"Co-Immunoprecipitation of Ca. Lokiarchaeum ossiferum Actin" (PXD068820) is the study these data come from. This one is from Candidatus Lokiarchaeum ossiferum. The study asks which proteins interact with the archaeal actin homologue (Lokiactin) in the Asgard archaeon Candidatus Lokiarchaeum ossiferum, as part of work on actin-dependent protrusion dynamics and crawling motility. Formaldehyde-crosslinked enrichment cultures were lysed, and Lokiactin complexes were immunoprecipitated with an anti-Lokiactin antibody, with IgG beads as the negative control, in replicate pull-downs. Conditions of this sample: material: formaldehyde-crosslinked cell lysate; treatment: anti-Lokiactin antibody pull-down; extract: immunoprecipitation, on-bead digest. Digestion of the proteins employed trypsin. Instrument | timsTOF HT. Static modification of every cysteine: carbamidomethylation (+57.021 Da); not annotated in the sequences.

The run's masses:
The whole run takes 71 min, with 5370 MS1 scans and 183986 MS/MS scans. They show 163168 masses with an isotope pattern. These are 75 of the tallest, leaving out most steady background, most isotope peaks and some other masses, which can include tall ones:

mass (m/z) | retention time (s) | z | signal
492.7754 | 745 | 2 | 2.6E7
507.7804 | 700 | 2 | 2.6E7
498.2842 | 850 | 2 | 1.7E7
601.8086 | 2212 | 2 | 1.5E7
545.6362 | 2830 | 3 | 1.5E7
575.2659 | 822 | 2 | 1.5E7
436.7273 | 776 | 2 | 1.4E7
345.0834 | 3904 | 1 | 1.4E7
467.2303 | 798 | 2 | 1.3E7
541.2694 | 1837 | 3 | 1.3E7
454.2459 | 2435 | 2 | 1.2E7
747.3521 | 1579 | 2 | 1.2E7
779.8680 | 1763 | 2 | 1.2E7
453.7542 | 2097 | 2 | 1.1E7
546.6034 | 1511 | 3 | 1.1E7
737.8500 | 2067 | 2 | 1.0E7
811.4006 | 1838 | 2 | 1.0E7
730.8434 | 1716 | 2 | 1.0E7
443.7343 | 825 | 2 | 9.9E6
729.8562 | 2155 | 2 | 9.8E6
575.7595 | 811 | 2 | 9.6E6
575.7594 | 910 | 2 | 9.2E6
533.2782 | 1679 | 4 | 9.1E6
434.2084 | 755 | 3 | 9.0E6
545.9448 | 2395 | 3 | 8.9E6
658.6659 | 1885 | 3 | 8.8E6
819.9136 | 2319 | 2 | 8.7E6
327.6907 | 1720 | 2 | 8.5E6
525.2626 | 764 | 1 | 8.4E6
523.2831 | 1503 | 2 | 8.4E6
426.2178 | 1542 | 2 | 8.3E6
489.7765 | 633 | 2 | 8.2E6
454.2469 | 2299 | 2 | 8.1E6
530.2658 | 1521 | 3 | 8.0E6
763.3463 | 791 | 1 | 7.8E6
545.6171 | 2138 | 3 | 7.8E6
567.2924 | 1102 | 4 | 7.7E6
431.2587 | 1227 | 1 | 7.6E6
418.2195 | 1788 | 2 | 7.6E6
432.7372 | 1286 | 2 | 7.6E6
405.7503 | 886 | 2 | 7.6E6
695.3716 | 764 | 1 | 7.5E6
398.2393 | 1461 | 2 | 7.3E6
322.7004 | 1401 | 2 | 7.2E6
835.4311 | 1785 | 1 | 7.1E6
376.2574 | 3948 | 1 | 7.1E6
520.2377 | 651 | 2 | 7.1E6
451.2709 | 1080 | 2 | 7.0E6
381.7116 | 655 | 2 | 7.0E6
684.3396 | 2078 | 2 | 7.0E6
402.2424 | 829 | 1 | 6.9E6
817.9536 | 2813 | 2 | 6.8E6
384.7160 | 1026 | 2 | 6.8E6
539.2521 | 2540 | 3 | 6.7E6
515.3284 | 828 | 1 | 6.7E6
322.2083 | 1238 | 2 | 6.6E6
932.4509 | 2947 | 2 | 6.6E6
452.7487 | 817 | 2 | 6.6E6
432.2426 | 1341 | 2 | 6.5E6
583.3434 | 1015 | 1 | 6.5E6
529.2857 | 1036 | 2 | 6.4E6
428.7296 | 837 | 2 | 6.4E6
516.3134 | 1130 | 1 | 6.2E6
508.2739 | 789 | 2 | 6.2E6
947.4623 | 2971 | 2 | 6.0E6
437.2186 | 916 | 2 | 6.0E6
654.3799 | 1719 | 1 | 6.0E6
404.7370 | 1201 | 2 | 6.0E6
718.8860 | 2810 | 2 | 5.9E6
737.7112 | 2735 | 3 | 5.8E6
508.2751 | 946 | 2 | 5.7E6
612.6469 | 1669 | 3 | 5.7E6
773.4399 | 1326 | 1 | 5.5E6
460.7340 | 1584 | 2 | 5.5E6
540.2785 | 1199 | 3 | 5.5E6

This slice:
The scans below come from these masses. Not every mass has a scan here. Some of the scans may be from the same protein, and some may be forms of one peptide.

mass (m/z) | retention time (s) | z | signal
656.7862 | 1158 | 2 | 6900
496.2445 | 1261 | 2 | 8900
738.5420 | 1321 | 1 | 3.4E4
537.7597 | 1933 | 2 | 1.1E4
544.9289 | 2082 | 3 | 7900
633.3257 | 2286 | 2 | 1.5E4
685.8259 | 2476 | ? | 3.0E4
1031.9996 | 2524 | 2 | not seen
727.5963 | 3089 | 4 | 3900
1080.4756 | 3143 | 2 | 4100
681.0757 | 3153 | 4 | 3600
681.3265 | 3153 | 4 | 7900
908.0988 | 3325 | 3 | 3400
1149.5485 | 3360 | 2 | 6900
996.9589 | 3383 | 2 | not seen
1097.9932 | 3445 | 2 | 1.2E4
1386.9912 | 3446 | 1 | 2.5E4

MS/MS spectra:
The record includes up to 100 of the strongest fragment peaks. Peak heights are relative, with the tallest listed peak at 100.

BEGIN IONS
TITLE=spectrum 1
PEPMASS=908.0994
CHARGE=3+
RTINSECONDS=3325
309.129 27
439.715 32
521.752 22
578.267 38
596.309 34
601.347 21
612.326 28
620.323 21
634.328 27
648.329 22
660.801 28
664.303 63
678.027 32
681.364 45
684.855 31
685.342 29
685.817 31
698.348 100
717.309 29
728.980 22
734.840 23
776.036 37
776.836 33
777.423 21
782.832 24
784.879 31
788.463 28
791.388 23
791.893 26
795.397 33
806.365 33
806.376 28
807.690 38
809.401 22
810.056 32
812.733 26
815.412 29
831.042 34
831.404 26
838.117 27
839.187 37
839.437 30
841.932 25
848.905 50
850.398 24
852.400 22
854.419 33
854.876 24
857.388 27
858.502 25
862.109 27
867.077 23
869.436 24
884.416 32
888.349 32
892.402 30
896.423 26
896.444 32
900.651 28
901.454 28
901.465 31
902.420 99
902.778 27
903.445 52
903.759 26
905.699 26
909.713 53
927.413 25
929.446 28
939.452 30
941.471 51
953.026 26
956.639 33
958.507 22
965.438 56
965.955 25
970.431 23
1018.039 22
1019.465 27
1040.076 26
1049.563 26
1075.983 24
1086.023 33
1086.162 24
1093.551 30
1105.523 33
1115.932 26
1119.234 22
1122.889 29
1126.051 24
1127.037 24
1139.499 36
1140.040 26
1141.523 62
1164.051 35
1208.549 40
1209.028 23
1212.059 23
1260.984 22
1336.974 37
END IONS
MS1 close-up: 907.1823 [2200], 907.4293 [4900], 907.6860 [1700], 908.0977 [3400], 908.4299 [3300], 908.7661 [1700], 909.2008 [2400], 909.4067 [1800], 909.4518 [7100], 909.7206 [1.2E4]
Peak annotations: b11^2 634.328, y6 648.329, y12^2 664.303, b12^2 698.348, y14^2 784.879, b13^2 791.388, b13^2+i 791.893, y7 795.397, b14^2 848.905, b15^2 892.402, precursor-NH3^3 902.420, b16-NH3^2 927.413, y9 939.452, y19^2 1105.523, y11 1141.523
Assignment: N(+0.98)GKPDHDIYLLQWDSSGFSDSIAR
Confidence: weak, 45%
Other candidates: another sequence or form [weak, 55%]

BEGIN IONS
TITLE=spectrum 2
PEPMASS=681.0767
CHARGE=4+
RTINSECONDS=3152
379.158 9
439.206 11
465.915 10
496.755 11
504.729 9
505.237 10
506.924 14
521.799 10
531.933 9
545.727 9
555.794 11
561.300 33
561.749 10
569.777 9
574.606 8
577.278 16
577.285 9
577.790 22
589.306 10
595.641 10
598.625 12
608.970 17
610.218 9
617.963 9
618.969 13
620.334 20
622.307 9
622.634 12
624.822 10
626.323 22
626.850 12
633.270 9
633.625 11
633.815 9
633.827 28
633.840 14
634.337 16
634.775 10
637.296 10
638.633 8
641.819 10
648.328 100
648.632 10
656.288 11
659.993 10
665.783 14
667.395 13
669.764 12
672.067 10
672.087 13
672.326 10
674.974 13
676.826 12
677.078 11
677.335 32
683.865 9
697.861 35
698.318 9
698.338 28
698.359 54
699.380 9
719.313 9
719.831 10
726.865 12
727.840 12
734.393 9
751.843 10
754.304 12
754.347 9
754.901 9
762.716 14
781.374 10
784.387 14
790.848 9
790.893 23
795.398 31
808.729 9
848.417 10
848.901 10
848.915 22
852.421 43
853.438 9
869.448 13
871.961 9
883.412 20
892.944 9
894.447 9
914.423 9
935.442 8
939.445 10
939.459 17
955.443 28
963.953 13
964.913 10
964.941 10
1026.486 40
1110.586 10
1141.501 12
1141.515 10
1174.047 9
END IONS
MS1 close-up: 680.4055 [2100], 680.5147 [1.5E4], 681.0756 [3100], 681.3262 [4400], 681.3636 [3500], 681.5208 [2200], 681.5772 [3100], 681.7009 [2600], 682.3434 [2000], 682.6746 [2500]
Peak annotations: b8^2 439.206, y10-NH3^2 505.237, y5 561.300, b10^2 577.285, b11-H2O^2 624.822, b11^2 633.827, y6 648.328, precursor-NH3^4 676.826, precursor-NH3^4+i 677.078, precursor-NH3^4+2i 677.335, b12^2 697.861, b12^2+i 698.359, y13-H2O^2 719.313, b13^2 790.893, y7 795.398, b14^2 848.417, y8 852.421, b15-NH3^2 883.412, y16-NH3^2 914.423, b16^2 935.442, y9 939.459, b17-NH3^2 955.443, b17^2 963.953, y10 1026.486, y11 1141.515
Assignment: NGKPDHDIYLLQWDSSGFSDSIAR
Confidence: strong, 90%

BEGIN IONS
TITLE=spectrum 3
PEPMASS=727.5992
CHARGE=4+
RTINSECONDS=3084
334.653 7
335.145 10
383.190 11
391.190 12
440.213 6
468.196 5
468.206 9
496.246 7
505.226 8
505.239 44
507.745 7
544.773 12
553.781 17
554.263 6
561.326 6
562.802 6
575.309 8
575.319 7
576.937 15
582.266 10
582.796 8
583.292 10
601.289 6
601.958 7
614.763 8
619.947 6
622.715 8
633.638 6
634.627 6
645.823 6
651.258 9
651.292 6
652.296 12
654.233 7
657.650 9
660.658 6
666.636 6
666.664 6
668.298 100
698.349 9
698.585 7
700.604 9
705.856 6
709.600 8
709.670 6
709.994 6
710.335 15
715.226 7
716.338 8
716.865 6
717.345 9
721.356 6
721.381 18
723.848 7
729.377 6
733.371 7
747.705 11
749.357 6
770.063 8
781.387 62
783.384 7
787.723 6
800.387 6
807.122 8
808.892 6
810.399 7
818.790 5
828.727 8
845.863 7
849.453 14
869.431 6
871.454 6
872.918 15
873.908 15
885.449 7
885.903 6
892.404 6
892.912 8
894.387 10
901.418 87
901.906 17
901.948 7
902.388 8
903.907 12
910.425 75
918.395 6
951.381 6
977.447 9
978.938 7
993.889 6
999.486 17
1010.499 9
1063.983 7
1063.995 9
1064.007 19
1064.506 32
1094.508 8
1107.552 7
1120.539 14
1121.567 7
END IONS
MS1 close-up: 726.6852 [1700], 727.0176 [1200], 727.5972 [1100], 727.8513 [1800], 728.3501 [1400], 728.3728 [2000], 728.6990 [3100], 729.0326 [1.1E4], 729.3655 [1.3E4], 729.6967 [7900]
Peak annotations: y5^2 334.653, y3 391.190, y8-H2O^2 496.246, y4 505.239, y9-H2O^2 544.773, y9^2 553.781, b14^3 582.266, b15^3 601.289, b16^3 633.638, b17^3 666.664, y5 668.298, b18^3 709.670, b11^2 716.338, b6 721.381, y6 781.387, b14^2 872.918, y7-H2O 892.404, b15-NH3^2 892.912, b15^2 901.418, y7 910.425, b17^2 999.486, b18^2 1063.995, b19^2 1120.539
Assignment: RGNVFFYEFRDPSEGPVELYNSER
Confidence: strong, 90%

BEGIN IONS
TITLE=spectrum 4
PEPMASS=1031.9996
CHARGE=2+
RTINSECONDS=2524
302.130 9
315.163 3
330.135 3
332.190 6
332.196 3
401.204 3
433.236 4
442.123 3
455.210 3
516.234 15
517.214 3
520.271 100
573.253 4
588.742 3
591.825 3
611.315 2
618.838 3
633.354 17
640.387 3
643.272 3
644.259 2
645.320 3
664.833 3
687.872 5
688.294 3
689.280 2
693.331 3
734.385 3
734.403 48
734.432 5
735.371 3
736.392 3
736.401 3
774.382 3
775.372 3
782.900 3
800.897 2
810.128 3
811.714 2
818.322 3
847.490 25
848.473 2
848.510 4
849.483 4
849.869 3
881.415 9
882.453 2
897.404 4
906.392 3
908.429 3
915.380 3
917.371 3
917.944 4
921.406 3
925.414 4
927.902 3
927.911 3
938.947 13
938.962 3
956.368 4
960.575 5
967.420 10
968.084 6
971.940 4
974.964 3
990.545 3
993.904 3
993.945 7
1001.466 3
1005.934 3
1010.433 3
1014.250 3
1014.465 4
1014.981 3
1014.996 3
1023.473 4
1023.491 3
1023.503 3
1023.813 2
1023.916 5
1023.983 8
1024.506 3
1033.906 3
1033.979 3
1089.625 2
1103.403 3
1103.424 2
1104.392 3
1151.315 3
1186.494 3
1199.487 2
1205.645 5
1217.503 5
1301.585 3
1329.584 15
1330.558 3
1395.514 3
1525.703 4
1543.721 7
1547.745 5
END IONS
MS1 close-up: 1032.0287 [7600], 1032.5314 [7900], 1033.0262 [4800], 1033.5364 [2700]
Peak annotations: b3 302.130, y3-NH3 315.163, y3 332.190, b4 401.204, y4 433.236, b5 516.234, y5 520.271, b6 573.253, y6 633.354, y7 734.403, y15^2 774.382, y8 847.490, y17^2 881.415, y18^2 938.947, b10-H2O 956.368, y9 960.575, precursor-NH3^2 1023.473, y10 1089.625, b11 1103.403, b12-NH3 1199.487, a13 1301.585, b13 1329.584, b15-H2O 1525.703, b15 1543.721, y15 1547.745
Assignment: SVDVDGDGNDEIITISTQGK
Confidence: very strong, 99%

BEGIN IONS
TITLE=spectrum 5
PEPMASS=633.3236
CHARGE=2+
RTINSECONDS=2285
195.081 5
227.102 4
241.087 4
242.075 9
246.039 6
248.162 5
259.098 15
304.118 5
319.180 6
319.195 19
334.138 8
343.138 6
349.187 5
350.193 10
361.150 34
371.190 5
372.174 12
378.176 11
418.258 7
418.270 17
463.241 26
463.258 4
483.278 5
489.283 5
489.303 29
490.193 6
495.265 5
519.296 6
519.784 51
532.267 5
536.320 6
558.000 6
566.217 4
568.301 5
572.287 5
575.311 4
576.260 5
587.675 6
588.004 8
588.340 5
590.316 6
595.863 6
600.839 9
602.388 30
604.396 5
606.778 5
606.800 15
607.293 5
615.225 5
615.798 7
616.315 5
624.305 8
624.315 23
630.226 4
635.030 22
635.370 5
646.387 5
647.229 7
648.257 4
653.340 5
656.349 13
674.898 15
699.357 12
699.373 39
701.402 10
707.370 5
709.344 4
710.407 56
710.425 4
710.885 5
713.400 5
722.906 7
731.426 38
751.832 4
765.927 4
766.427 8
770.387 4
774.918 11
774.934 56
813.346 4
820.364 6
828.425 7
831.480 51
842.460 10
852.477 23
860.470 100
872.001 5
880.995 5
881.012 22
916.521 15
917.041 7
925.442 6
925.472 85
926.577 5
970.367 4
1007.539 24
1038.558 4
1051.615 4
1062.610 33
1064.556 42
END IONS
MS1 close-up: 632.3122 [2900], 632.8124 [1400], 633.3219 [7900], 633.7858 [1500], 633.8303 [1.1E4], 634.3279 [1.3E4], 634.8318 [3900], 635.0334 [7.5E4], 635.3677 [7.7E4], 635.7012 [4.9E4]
Peak annotations: b3-NH3 242.075, y2 248.162, y3 319.195, internal GFE 334.138, internal EEI 372.174, y4 418.270, y5 489.303, y9-H2O^2 495.265, y6 602.388, precursor-H2O^2 624.315, b6-NH3 647.229, y7 731.426, y8-H2O 842.460, y8 860.470, y9 1007.539, y10 1064.556
Assignment: SNGFEEIAVATK
Confidence: very strong, 99%

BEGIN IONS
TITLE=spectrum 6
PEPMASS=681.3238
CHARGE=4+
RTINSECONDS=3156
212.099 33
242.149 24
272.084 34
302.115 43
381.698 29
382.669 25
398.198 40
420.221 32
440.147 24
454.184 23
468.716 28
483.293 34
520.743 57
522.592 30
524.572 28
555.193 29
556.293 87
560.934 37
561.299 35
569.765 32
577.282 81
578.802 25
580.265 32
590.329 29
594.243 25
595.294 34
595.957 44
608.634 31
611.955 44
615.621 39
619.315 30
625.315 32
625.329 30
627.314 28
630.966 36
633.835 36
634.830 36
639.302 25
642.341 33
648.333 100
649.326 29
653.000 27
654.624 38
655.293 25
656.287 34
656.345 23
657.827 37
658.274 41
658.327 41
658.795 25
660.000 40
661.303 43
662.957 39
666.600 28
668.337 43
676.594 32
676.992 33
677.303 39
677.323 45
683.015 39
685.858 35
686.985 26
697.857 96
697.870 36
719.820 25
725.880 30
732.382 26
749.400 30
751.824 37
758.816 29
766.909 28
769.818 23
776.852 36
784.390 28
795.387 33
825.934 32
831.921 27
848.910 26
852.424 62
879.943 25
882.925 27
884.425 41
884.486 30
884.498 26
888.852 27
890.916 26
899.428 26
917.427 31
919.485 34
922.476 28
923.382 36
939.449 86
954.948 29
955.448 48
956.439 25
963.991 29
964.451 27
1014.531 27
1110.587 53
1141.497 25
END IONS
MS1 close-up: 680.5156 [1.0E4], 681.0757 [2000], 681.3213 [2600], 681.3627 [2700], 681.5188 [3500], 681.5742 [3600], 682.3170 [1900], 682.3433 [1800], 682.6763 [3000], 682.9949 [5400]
Peak annotations: b7^2 382.669, y7^2 398.198, b9^2 520.743, y5 561.299, b10^2 577.282, b11-NH3^2 625.315, b11^2 633.835, y6 648.333, y12-H2O^2 655.293, b12^2 697.857, y13-NH3^2 719.820, y7 795.387, y8 852.424, b15-H2O^2 882.925, y9 939.449, b17-H2O^2 954.948, b17-NH3^2 955.448, y11 1141.497
Assignment: NGKPDHDIYLLQWDSSGFSDSIAR selected as M+1
Confidence: moderate, 70%
Other candidates: NGKPDHDIYLLQ(+0.98)WDSSGFSDSIAR [very weak, 20%]
A deamidated peptide is hard to tell from a heavier isotope of the unmodified one.

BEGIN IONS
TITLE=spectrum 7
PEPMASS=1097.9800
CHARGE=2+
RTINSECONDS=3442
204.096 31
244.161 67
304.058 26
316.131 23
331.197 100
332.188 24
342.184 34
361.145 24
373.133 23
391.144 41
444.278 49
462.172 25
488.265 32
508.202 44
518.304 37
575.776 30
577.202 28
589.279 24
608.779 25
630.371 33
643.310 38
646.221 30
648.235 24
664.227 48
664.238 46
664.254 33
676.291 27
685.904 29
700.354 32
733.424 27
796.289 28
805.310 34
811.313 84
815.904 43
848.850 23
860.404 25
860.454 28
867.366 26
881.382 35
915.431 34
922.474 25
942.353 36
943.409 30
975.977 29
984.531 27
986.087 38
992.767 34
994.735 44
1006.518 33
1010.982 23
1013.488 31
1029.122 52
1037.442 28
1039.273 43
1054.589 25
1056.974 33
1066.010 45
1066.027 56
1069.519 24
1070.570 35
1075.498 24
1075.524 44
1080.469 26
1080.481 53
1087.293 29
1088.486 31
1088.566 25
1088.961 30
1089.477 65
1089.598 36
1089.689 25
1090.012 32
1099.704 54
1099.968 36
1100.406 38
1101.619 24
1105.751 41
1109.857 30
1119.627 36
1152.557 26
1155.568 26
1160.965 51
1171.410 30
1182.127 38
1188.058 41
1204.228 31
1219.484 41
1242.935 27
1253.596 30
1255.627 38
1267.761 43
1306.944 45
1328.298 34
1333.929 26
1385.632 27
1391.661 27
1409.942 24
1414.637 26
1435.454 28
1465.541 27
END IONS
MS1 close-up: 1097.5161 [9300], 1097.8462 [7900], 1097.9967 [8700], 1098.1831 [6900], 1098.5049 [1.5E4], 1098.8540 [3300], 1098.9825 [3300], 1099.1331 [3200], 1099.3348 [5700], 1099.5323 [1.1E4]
Peak annotations: y2 244.161, y3 331.197, b4-H2O 373.133, b4 391.144, y4 444.278, y5 630.371, b7-H2O 646.221, b7 664.238, b8 811.313, y7 860.454, b9 942.353, precursor-H2O^2 1088.961, precursor-NH3^2 1089.477, y9 1152.557, y10 1253.596
Assignment: SSTDGTDFMTYEETWLSPK
Confidence: very strong, 99%

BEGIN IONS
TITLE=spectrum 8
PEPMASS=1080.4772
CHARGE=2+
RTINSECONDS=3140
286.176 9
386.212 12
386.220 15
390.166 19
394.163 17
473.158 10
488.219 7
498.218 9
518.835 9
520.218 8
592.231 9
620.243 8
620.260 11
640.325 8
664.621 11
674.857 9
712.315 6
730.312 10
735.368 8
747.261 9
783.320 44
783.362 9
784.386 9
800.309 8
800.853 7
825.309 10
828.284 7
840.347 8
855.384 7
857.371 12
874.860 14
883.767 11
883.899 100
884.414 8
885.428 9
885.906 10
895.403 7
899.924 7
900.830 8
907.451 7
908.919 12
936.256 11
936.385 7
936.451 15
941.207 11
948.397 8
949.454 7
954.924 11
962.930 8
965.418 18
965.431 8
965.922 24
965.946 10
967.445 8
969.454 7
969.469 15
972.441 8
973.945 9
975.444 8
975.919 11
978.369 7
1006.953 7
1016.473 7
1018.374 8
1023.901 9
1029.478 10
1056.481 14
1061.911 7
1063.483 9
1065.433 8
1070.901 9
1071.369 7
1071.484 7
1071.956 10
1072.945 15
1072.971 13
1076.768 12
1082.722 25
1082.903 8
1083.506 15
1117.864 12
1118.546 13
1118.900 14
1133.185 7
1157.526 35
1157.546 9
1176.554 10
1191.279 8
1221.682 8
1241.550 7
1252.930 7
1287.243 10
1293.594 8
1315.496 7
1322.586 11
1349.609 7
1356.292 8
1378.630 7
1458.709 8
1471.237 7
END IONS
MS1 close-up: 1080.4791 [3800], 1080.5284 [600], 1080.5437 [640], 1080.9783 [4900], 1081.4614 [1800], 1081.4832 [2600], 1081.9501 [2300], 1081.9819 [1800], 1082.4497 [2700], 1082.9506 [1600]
Peak annotations: y3 386.212, internal EYP 390.166, b3 394.163, b5 620.260, b6 783.320, b7 840.347, y14^2 883.899, y15^2 965.431, y7 969.454, y8 1056.481, precursor-H2O^2 1071.484, precursor-NH3^2 1071.956, y9 1157.546
Assignment: TEYPEYGYTSWSYFNPR
Confidence: very strong, 99%

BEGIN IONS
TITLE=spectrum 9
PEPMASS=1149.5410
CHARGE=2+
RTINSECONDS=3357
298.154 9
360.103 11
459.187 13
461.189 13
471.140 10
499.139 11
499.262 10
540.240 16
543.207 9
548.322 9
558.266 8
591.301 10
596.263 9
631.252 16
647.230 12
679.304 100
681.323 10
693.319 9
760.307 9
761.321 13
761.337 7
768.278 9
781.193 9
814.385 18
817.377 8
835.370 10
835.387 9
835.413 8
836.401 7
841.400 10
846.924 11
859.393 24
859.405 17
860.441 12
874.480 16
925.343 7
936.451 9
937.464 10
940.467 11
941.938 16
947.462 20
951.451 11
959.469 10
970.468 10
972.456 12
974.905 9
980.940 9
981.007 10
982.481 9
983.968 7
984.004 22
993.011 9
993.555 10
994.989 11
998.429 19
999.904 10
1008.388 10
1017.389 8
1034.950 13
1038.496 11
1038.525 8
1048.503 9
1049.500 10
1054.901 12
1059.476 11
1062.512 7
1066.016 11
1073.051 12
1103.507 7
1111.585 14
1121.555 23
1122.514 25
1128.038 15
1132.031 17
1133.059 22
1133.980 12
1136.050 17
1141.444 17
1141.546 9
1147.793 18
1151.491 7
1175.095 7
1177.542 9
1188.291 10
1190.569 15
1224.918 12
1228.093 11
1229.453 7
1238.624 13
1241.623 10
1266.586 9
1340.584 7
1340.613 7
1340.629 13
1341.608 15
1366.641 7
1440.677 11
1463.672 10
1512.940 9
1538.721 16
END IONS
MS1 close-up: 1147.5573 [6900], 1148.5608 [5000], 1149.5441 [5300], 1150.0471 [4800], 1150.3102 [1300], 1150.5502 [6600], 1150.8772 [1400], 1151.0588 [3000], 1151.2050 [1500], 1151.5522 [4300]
Peak annotations: internal DDE 360.103, y5 679.304, y6-NH3 761.337, y7-H2O 817.377, y7 835.387, b8-H2O 841.400, b8 859.405, b9-H2O 940.467, y17-NH3^2 982.481, y9 1048.503, y9+i 1049.500, b10-H2O 1103.507, b10 1121.555, y10 1177.542, y11 1340.613, b13 1463.672, y13 1538.721
Assignment: SDDESLIVVYENVGVPYEDR
Confidence: strong, 90%

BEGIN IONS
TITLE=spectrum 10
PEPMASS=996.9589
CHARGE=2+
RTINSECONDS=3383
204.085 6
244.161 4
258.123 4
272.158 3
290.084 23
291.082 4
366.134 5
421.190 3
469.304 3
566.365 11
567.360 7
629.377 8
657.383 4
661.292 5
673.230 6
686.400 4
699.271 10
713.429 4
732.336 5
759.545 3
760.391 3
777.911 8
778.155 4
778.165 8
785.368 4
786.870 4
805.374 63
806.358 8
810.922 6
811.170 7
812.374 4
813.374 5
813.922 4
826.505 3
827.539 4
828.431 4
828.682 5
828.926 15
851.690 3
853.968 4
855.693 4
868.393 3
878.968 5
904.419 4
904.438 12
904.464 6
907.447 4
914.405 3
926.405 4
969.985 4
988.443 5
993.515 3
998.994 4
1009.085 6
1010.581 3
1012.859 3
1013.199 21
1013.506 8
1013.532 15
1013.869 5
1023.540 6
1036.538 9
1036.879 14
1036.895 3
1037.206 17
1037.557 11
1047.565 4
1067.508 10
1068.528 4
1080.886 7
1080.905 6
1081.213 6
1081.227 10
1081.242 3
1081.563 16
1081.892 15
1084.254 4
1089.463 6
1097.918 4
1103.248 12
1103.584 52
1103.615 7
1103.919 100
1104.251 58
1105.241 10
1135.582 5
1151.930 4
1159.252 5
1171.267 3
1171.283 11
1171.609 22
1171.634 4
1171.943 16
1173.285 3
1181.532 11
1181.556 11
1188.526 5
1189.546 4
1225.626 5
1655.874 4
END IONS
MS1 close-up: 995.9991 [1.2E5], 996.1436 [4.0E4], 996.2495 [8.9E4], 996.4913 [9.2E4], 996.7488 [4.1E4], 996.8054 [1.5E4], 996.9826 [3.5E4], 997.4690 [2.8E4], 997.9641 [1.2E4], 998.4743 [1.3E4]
Peak annotations: b2 258.123, b3 421.190, b5 699.271, y13^2 786.870, y7 805.374, b6 812.374, b6+i 813.374, y14^2 868.393, y8 904.438, b7 926.405, precursor-NH3^2 988.443, y9 1067.508, b8 1089.463, y10 1181.556, b9 1188.526
Assignment: AWYYDINYVPDSDLMK
Confidence: strong, 90%

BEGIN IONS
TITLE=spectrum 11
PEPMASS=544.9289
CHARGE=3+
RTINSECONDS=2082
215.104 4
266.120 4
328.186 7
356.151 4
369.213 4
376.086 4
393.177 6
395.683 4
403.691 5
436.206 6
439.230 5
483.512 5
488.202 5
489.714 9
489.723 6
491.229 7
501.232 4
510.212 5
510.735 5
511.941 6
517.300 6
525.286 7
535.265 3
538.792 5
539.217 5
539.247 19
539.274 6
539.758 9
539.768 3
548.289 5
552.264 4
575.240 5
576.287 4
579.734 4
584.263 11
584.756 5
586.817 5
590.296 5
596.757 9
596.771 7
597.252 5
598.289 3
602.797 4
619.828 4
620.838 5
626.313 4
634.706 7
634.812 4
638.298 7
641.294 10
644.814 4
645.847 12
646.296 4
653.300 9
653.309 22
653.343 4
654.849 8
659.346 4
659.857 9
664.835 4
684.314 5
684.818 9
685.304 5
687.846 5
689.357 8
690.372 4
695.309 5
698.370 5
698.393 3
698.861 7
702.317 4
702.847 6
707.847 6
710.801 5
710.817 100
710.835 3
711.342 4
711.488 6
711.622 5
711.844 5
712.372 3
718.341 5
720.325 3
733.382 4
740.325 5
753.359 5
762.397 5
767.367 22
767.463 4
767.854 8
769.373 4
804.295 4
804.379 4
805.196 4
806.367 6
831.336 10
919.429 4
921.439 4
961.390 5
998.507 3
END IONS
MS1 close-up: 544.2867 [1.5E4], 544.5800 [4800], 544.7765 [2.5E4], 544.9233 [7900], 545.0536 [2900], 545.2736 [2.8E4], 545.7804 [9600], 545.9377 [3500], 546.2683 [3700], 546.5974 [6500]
Peak annotations: b3 328.186, y7^2 403.691, y9^2 489.714, y10^2 539.247, y5 590.296, y11^2 596.757, y12^2 653.309, y13-NH3^2 702.317, y13^2 710.817, y14^2 767.367, y7 806.367, y9-NH3 961.390
Assignment: VLDLDVGDTDSDGRR
Confidence: very strong, 99%

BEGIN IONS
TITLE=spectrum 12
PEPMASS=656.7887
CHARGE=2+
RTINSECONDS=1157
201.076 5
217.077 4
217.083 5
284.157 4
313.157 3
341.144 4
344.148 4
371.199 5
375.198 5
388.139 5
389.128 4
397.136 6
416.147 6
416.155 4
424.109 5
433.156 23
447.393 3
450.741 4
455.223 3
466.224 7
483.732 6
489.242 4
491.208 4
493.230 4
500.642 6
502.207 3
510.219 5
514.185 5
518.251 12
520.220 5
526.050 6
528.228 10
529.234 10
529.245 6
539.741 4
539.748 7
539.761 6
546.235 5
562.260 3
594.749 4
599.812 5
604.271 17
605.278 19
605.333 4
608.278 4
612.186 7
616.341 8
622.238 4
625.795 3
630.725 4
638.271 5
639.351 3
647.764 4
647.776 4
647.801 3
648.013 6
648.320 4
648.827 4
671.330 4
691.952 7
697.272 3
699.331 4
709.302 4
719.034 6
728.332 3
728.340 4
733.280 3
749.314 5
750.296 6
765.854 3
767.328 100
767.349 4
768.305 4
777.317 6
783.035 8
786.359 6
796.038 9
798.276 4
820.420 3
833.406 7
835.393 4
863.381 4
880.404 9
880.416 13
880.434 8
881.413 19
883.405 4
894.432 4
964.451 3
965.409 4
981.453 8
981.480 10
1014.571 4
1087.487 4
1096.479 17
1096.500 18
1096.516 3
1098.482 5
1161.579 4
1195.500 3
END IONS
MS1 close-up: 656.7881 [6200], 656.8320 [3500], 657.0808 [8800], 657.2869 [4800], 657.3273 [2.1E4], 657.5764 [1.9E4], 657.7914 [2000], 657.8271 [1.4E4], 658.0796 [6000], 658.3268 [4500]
Peak annotations: b2 217.083, y3 375.198, b4 433.156, y4 489.242, internal DTIY 493.230, b5-H2O 528.228, y9-H2O^2 539.741, b5 546.235, y5 604.271, precursor-H2O^2 647.776, b6 709.302, y6-H2O 749.314, y6-NH3 750.296, y6 767.328, y7-NH3 863.381, y7 880.416, y8-NH3 964.451, y8 981.453, y9 1096.500
Assignment: SEDTIYDNNNK
Confidence: very strong, 99%

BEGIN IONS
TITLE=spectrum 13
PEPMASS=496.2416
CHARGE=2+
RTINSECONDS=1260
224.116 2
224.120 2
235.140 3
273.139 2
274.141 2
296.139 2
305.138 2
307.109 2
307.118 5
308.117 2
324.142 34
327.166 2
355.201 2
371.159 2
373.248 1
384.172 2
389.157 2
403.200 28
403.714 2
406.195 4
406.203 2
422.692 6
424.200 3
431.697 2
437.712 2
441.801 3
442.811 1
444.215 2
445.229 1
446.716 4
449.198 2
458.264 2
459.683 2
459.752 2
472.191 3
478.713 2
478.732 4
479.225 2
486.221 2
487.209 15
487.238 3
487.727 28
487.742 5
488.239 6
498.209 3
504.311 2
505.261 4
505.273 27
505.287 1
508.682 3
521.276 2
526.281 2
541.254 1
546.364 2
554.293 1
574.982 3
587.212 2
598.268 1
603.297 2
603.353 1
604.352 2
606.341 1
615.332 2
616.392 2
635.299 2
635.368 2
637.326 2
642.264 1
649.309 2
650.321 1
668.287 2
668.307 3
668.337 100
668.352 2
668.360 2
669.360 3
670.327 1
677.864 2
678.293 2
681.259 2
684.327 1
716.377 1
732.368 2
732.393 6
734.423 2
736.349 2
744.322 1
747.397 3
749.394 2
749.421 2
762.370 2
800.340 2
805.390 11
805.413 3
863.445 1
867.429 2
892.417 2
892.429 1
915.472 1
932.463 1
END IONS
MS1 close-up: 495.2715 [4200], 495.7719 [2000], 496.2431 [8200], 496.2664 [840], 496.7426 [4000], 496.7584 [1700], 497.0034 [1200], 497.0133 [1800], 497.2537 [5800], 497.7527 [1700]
Peak annotations: b2 324.142, y7^2 403.200, y4 406.203, b3 487.209, precursor-H2O^2 487.238, precursor-NH3^2 487.727, y5-NH3 488.239, y5 505.273, y6-H2O 650.321, y6 668.337, y7 805.390
Assignment: WHYVGSSR
Confidence: strong, 85%
Other candidates: another sequence or form [very weak, 15%]

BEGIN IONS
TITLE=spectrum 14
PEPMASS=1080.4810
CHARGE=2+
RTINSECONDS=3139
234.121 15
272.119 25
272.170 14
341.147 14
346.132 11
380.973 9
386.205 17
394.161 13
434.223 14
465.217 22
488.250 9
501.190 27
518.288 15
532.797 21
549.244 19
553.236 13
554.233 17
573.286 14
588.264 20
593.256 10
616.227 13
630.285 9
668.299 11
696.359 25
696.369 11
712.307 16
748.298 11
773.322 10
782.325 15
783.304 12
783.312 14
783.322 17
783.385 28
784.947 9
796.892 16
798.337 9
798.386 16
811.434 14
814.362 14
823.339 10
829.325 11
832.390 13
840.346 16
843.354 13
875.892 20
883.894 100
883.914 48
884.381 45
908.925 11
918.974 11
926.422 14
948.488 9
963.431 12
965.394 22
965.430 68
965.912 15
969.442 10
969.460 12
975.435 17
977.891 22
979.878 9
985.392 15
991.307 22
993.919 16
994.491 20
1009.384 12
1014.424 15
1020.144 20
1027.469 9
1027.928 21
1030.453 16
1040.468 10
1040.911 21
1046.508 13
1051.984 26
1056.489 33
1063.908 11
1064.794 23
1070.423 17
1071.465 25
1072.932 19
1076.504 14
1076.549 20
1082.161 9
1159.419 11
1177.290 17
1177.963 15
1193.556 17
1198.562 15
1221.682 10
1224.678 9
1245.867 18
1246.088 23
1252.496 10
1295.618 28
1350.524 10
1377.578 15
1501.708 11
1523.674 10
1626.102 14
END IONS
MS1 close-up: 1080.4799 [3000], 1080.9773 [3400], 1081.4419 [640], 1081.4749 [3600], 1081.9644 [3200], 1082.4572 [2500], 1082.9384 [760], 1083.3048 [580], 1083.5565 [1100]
The same precursor as scan 8 and at about the same time. Shared peaks include that scan's b3, b6, b7, y7, y8, y14^2 and y15^2.
Peak annotations: y2 272.170, b3 394.161, y5 696.359, b6 783.322, y6 783.385, b7 840.346, y14^2 883.894, y15^2 965.430, y7 969.460, b8-H2O 985.392, y8 1056.489, precursor-H2O^2 1071.465, b11 1377.578, y12-NH3 1523.674
Assignment: TEYPEYGYTSWSYFNPR
Confidence: very strong, 99%

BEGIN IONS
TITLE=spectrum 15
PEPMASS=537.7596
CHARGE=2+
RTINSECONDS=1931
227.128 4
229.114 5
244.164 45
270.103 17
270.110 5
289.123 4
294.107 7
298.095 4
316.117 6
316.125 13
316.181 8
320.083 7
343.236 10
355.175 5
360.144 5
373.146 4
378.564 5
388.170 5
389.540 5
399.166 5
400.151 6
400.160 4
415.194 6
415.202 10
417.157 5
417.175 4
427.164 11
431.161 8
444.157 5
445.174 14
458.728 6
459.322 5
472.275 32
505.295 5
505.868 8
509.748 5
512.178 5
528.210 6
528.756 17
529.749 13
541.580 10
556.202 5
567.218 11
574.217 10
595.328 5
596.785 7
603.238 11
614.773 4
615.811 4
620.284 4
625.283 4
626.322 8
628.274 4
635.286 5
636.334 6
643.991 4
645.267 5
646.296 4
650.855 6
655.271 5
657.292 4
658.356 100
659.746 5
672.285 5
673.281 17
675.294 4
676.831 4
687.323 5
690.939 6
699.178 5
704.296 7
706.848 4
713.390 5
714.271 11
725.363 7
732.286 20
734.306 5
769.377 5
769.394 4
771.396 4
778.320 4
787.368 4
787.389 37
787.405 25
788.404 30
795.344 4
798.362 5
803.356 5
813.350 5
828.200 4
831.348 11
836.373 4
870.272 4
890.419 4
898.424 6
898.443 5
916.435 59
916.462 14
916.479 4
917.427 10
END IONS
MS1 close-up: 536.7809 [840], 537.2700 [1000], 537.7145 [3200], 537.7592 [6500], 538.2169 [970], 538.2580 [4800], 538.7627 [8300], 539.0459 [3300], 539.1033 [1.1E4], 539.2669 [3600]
Peak annotations: y2 244.164, b3-H2O 270.110, y3 343.236, internal WEV 415.194, b4 417.157, internal EEW 445.174, y7^2 458.728, y4 472.275, precursor-H2O^2 528.756, internal EEWE 574.217, b5 603.238, y5 658.356, b6-H2O 714.271, b6 732.286, y6-H2O 769.394, y6 787.405, a7 803.356, b7-H2O 813.350, b7 831.348, y7-H2O 898.424, y7 916.435
Assignment: GTEEWEVPK
Confidence: very strong, 99%

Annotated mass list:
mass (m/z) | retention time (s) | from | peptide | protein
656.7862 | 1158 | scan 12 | SEDTIYDNNNK | VCBS repeat-containing protein (A0ABY6HWT4)
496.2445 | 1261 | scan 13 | WHYVGSSR | VCBS repeat-containing protein (A0ABY6HWT4)
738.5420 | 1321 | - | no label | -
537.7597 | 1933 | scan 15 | GTEEWEVPK | VCBS repeat-containing protein (A0ABY6HWT4)
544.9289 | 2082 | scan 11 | VLDLDVGDTDSDGRR | VCBS repeat-containing protein (A0ABY6HWT4)
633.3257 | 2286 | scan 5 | SNGFEEIAVATK | VCBS repeat-containing protein (A0ABY6HWT4)
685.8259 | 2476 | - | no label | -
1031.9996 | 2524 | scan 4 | SVDVDGDGNDEIITISTQGK | VCBS repeat-containing protein (A0ABY6HWT4)
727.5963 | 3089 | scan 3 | RGNVFFYEFRDPSEGPVELYNSER | VCBS repeat-containing protein (A0ABY6HWT4)
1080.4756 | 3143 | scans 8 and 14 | TEYPEYGYTSWSYFNPR | VCBS repeat-containing protein (A0ABY6HWT4)
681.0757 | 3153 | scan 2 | NGKPDHDIYLLQWDSSGFSDSIAR | VCBS repeat-containing protein (A0ABY6HWT4)
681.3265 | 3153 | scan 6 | NGKPDHDIYLLQWDSSGFSDSIAR selected as M+1 (uncertain) | VCBS repeat-containing protein (A0ABY6HWT4)
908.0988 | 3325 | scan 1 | N(+0.98)GKPDHDIYLLQWDSSGFSDSIAR (only a guess) | VCBS repeat-containing protein (A0ABY6HWT4), if the peptide is right
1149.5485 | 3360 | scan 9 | SDDESLIVVYENVGVPYEDR | VCBS repeat-containing protein (A0ABY6HWT4)
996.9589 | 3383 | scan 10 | AWYYDINYVPDSDLMK | VCBS repeat-containing protein (A0ABY6HWT4)
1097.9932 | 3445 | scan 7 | SSTDGTDFMTYEETWLSPK | VCBS repeat-containing protein (A0ABY6HWT4)
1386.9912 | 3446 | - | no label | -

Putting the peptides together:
- Scans 2, 3, 4, 5, 6, 7, 8, 9, 10, 11, 12, 13, 14 and 15: 12 peptides of VCBS repeat-containing protein (NEF87_004126, A0ABY6HWT4). These scans cover residues 1396-1404, 1556-1579, 1598-1617, 1646-1662, 1720-1734, 1751-1769, 1784-1855, 2355-2365 and 2540-2547 of its 2629 residues. Scan 1 may belong here too.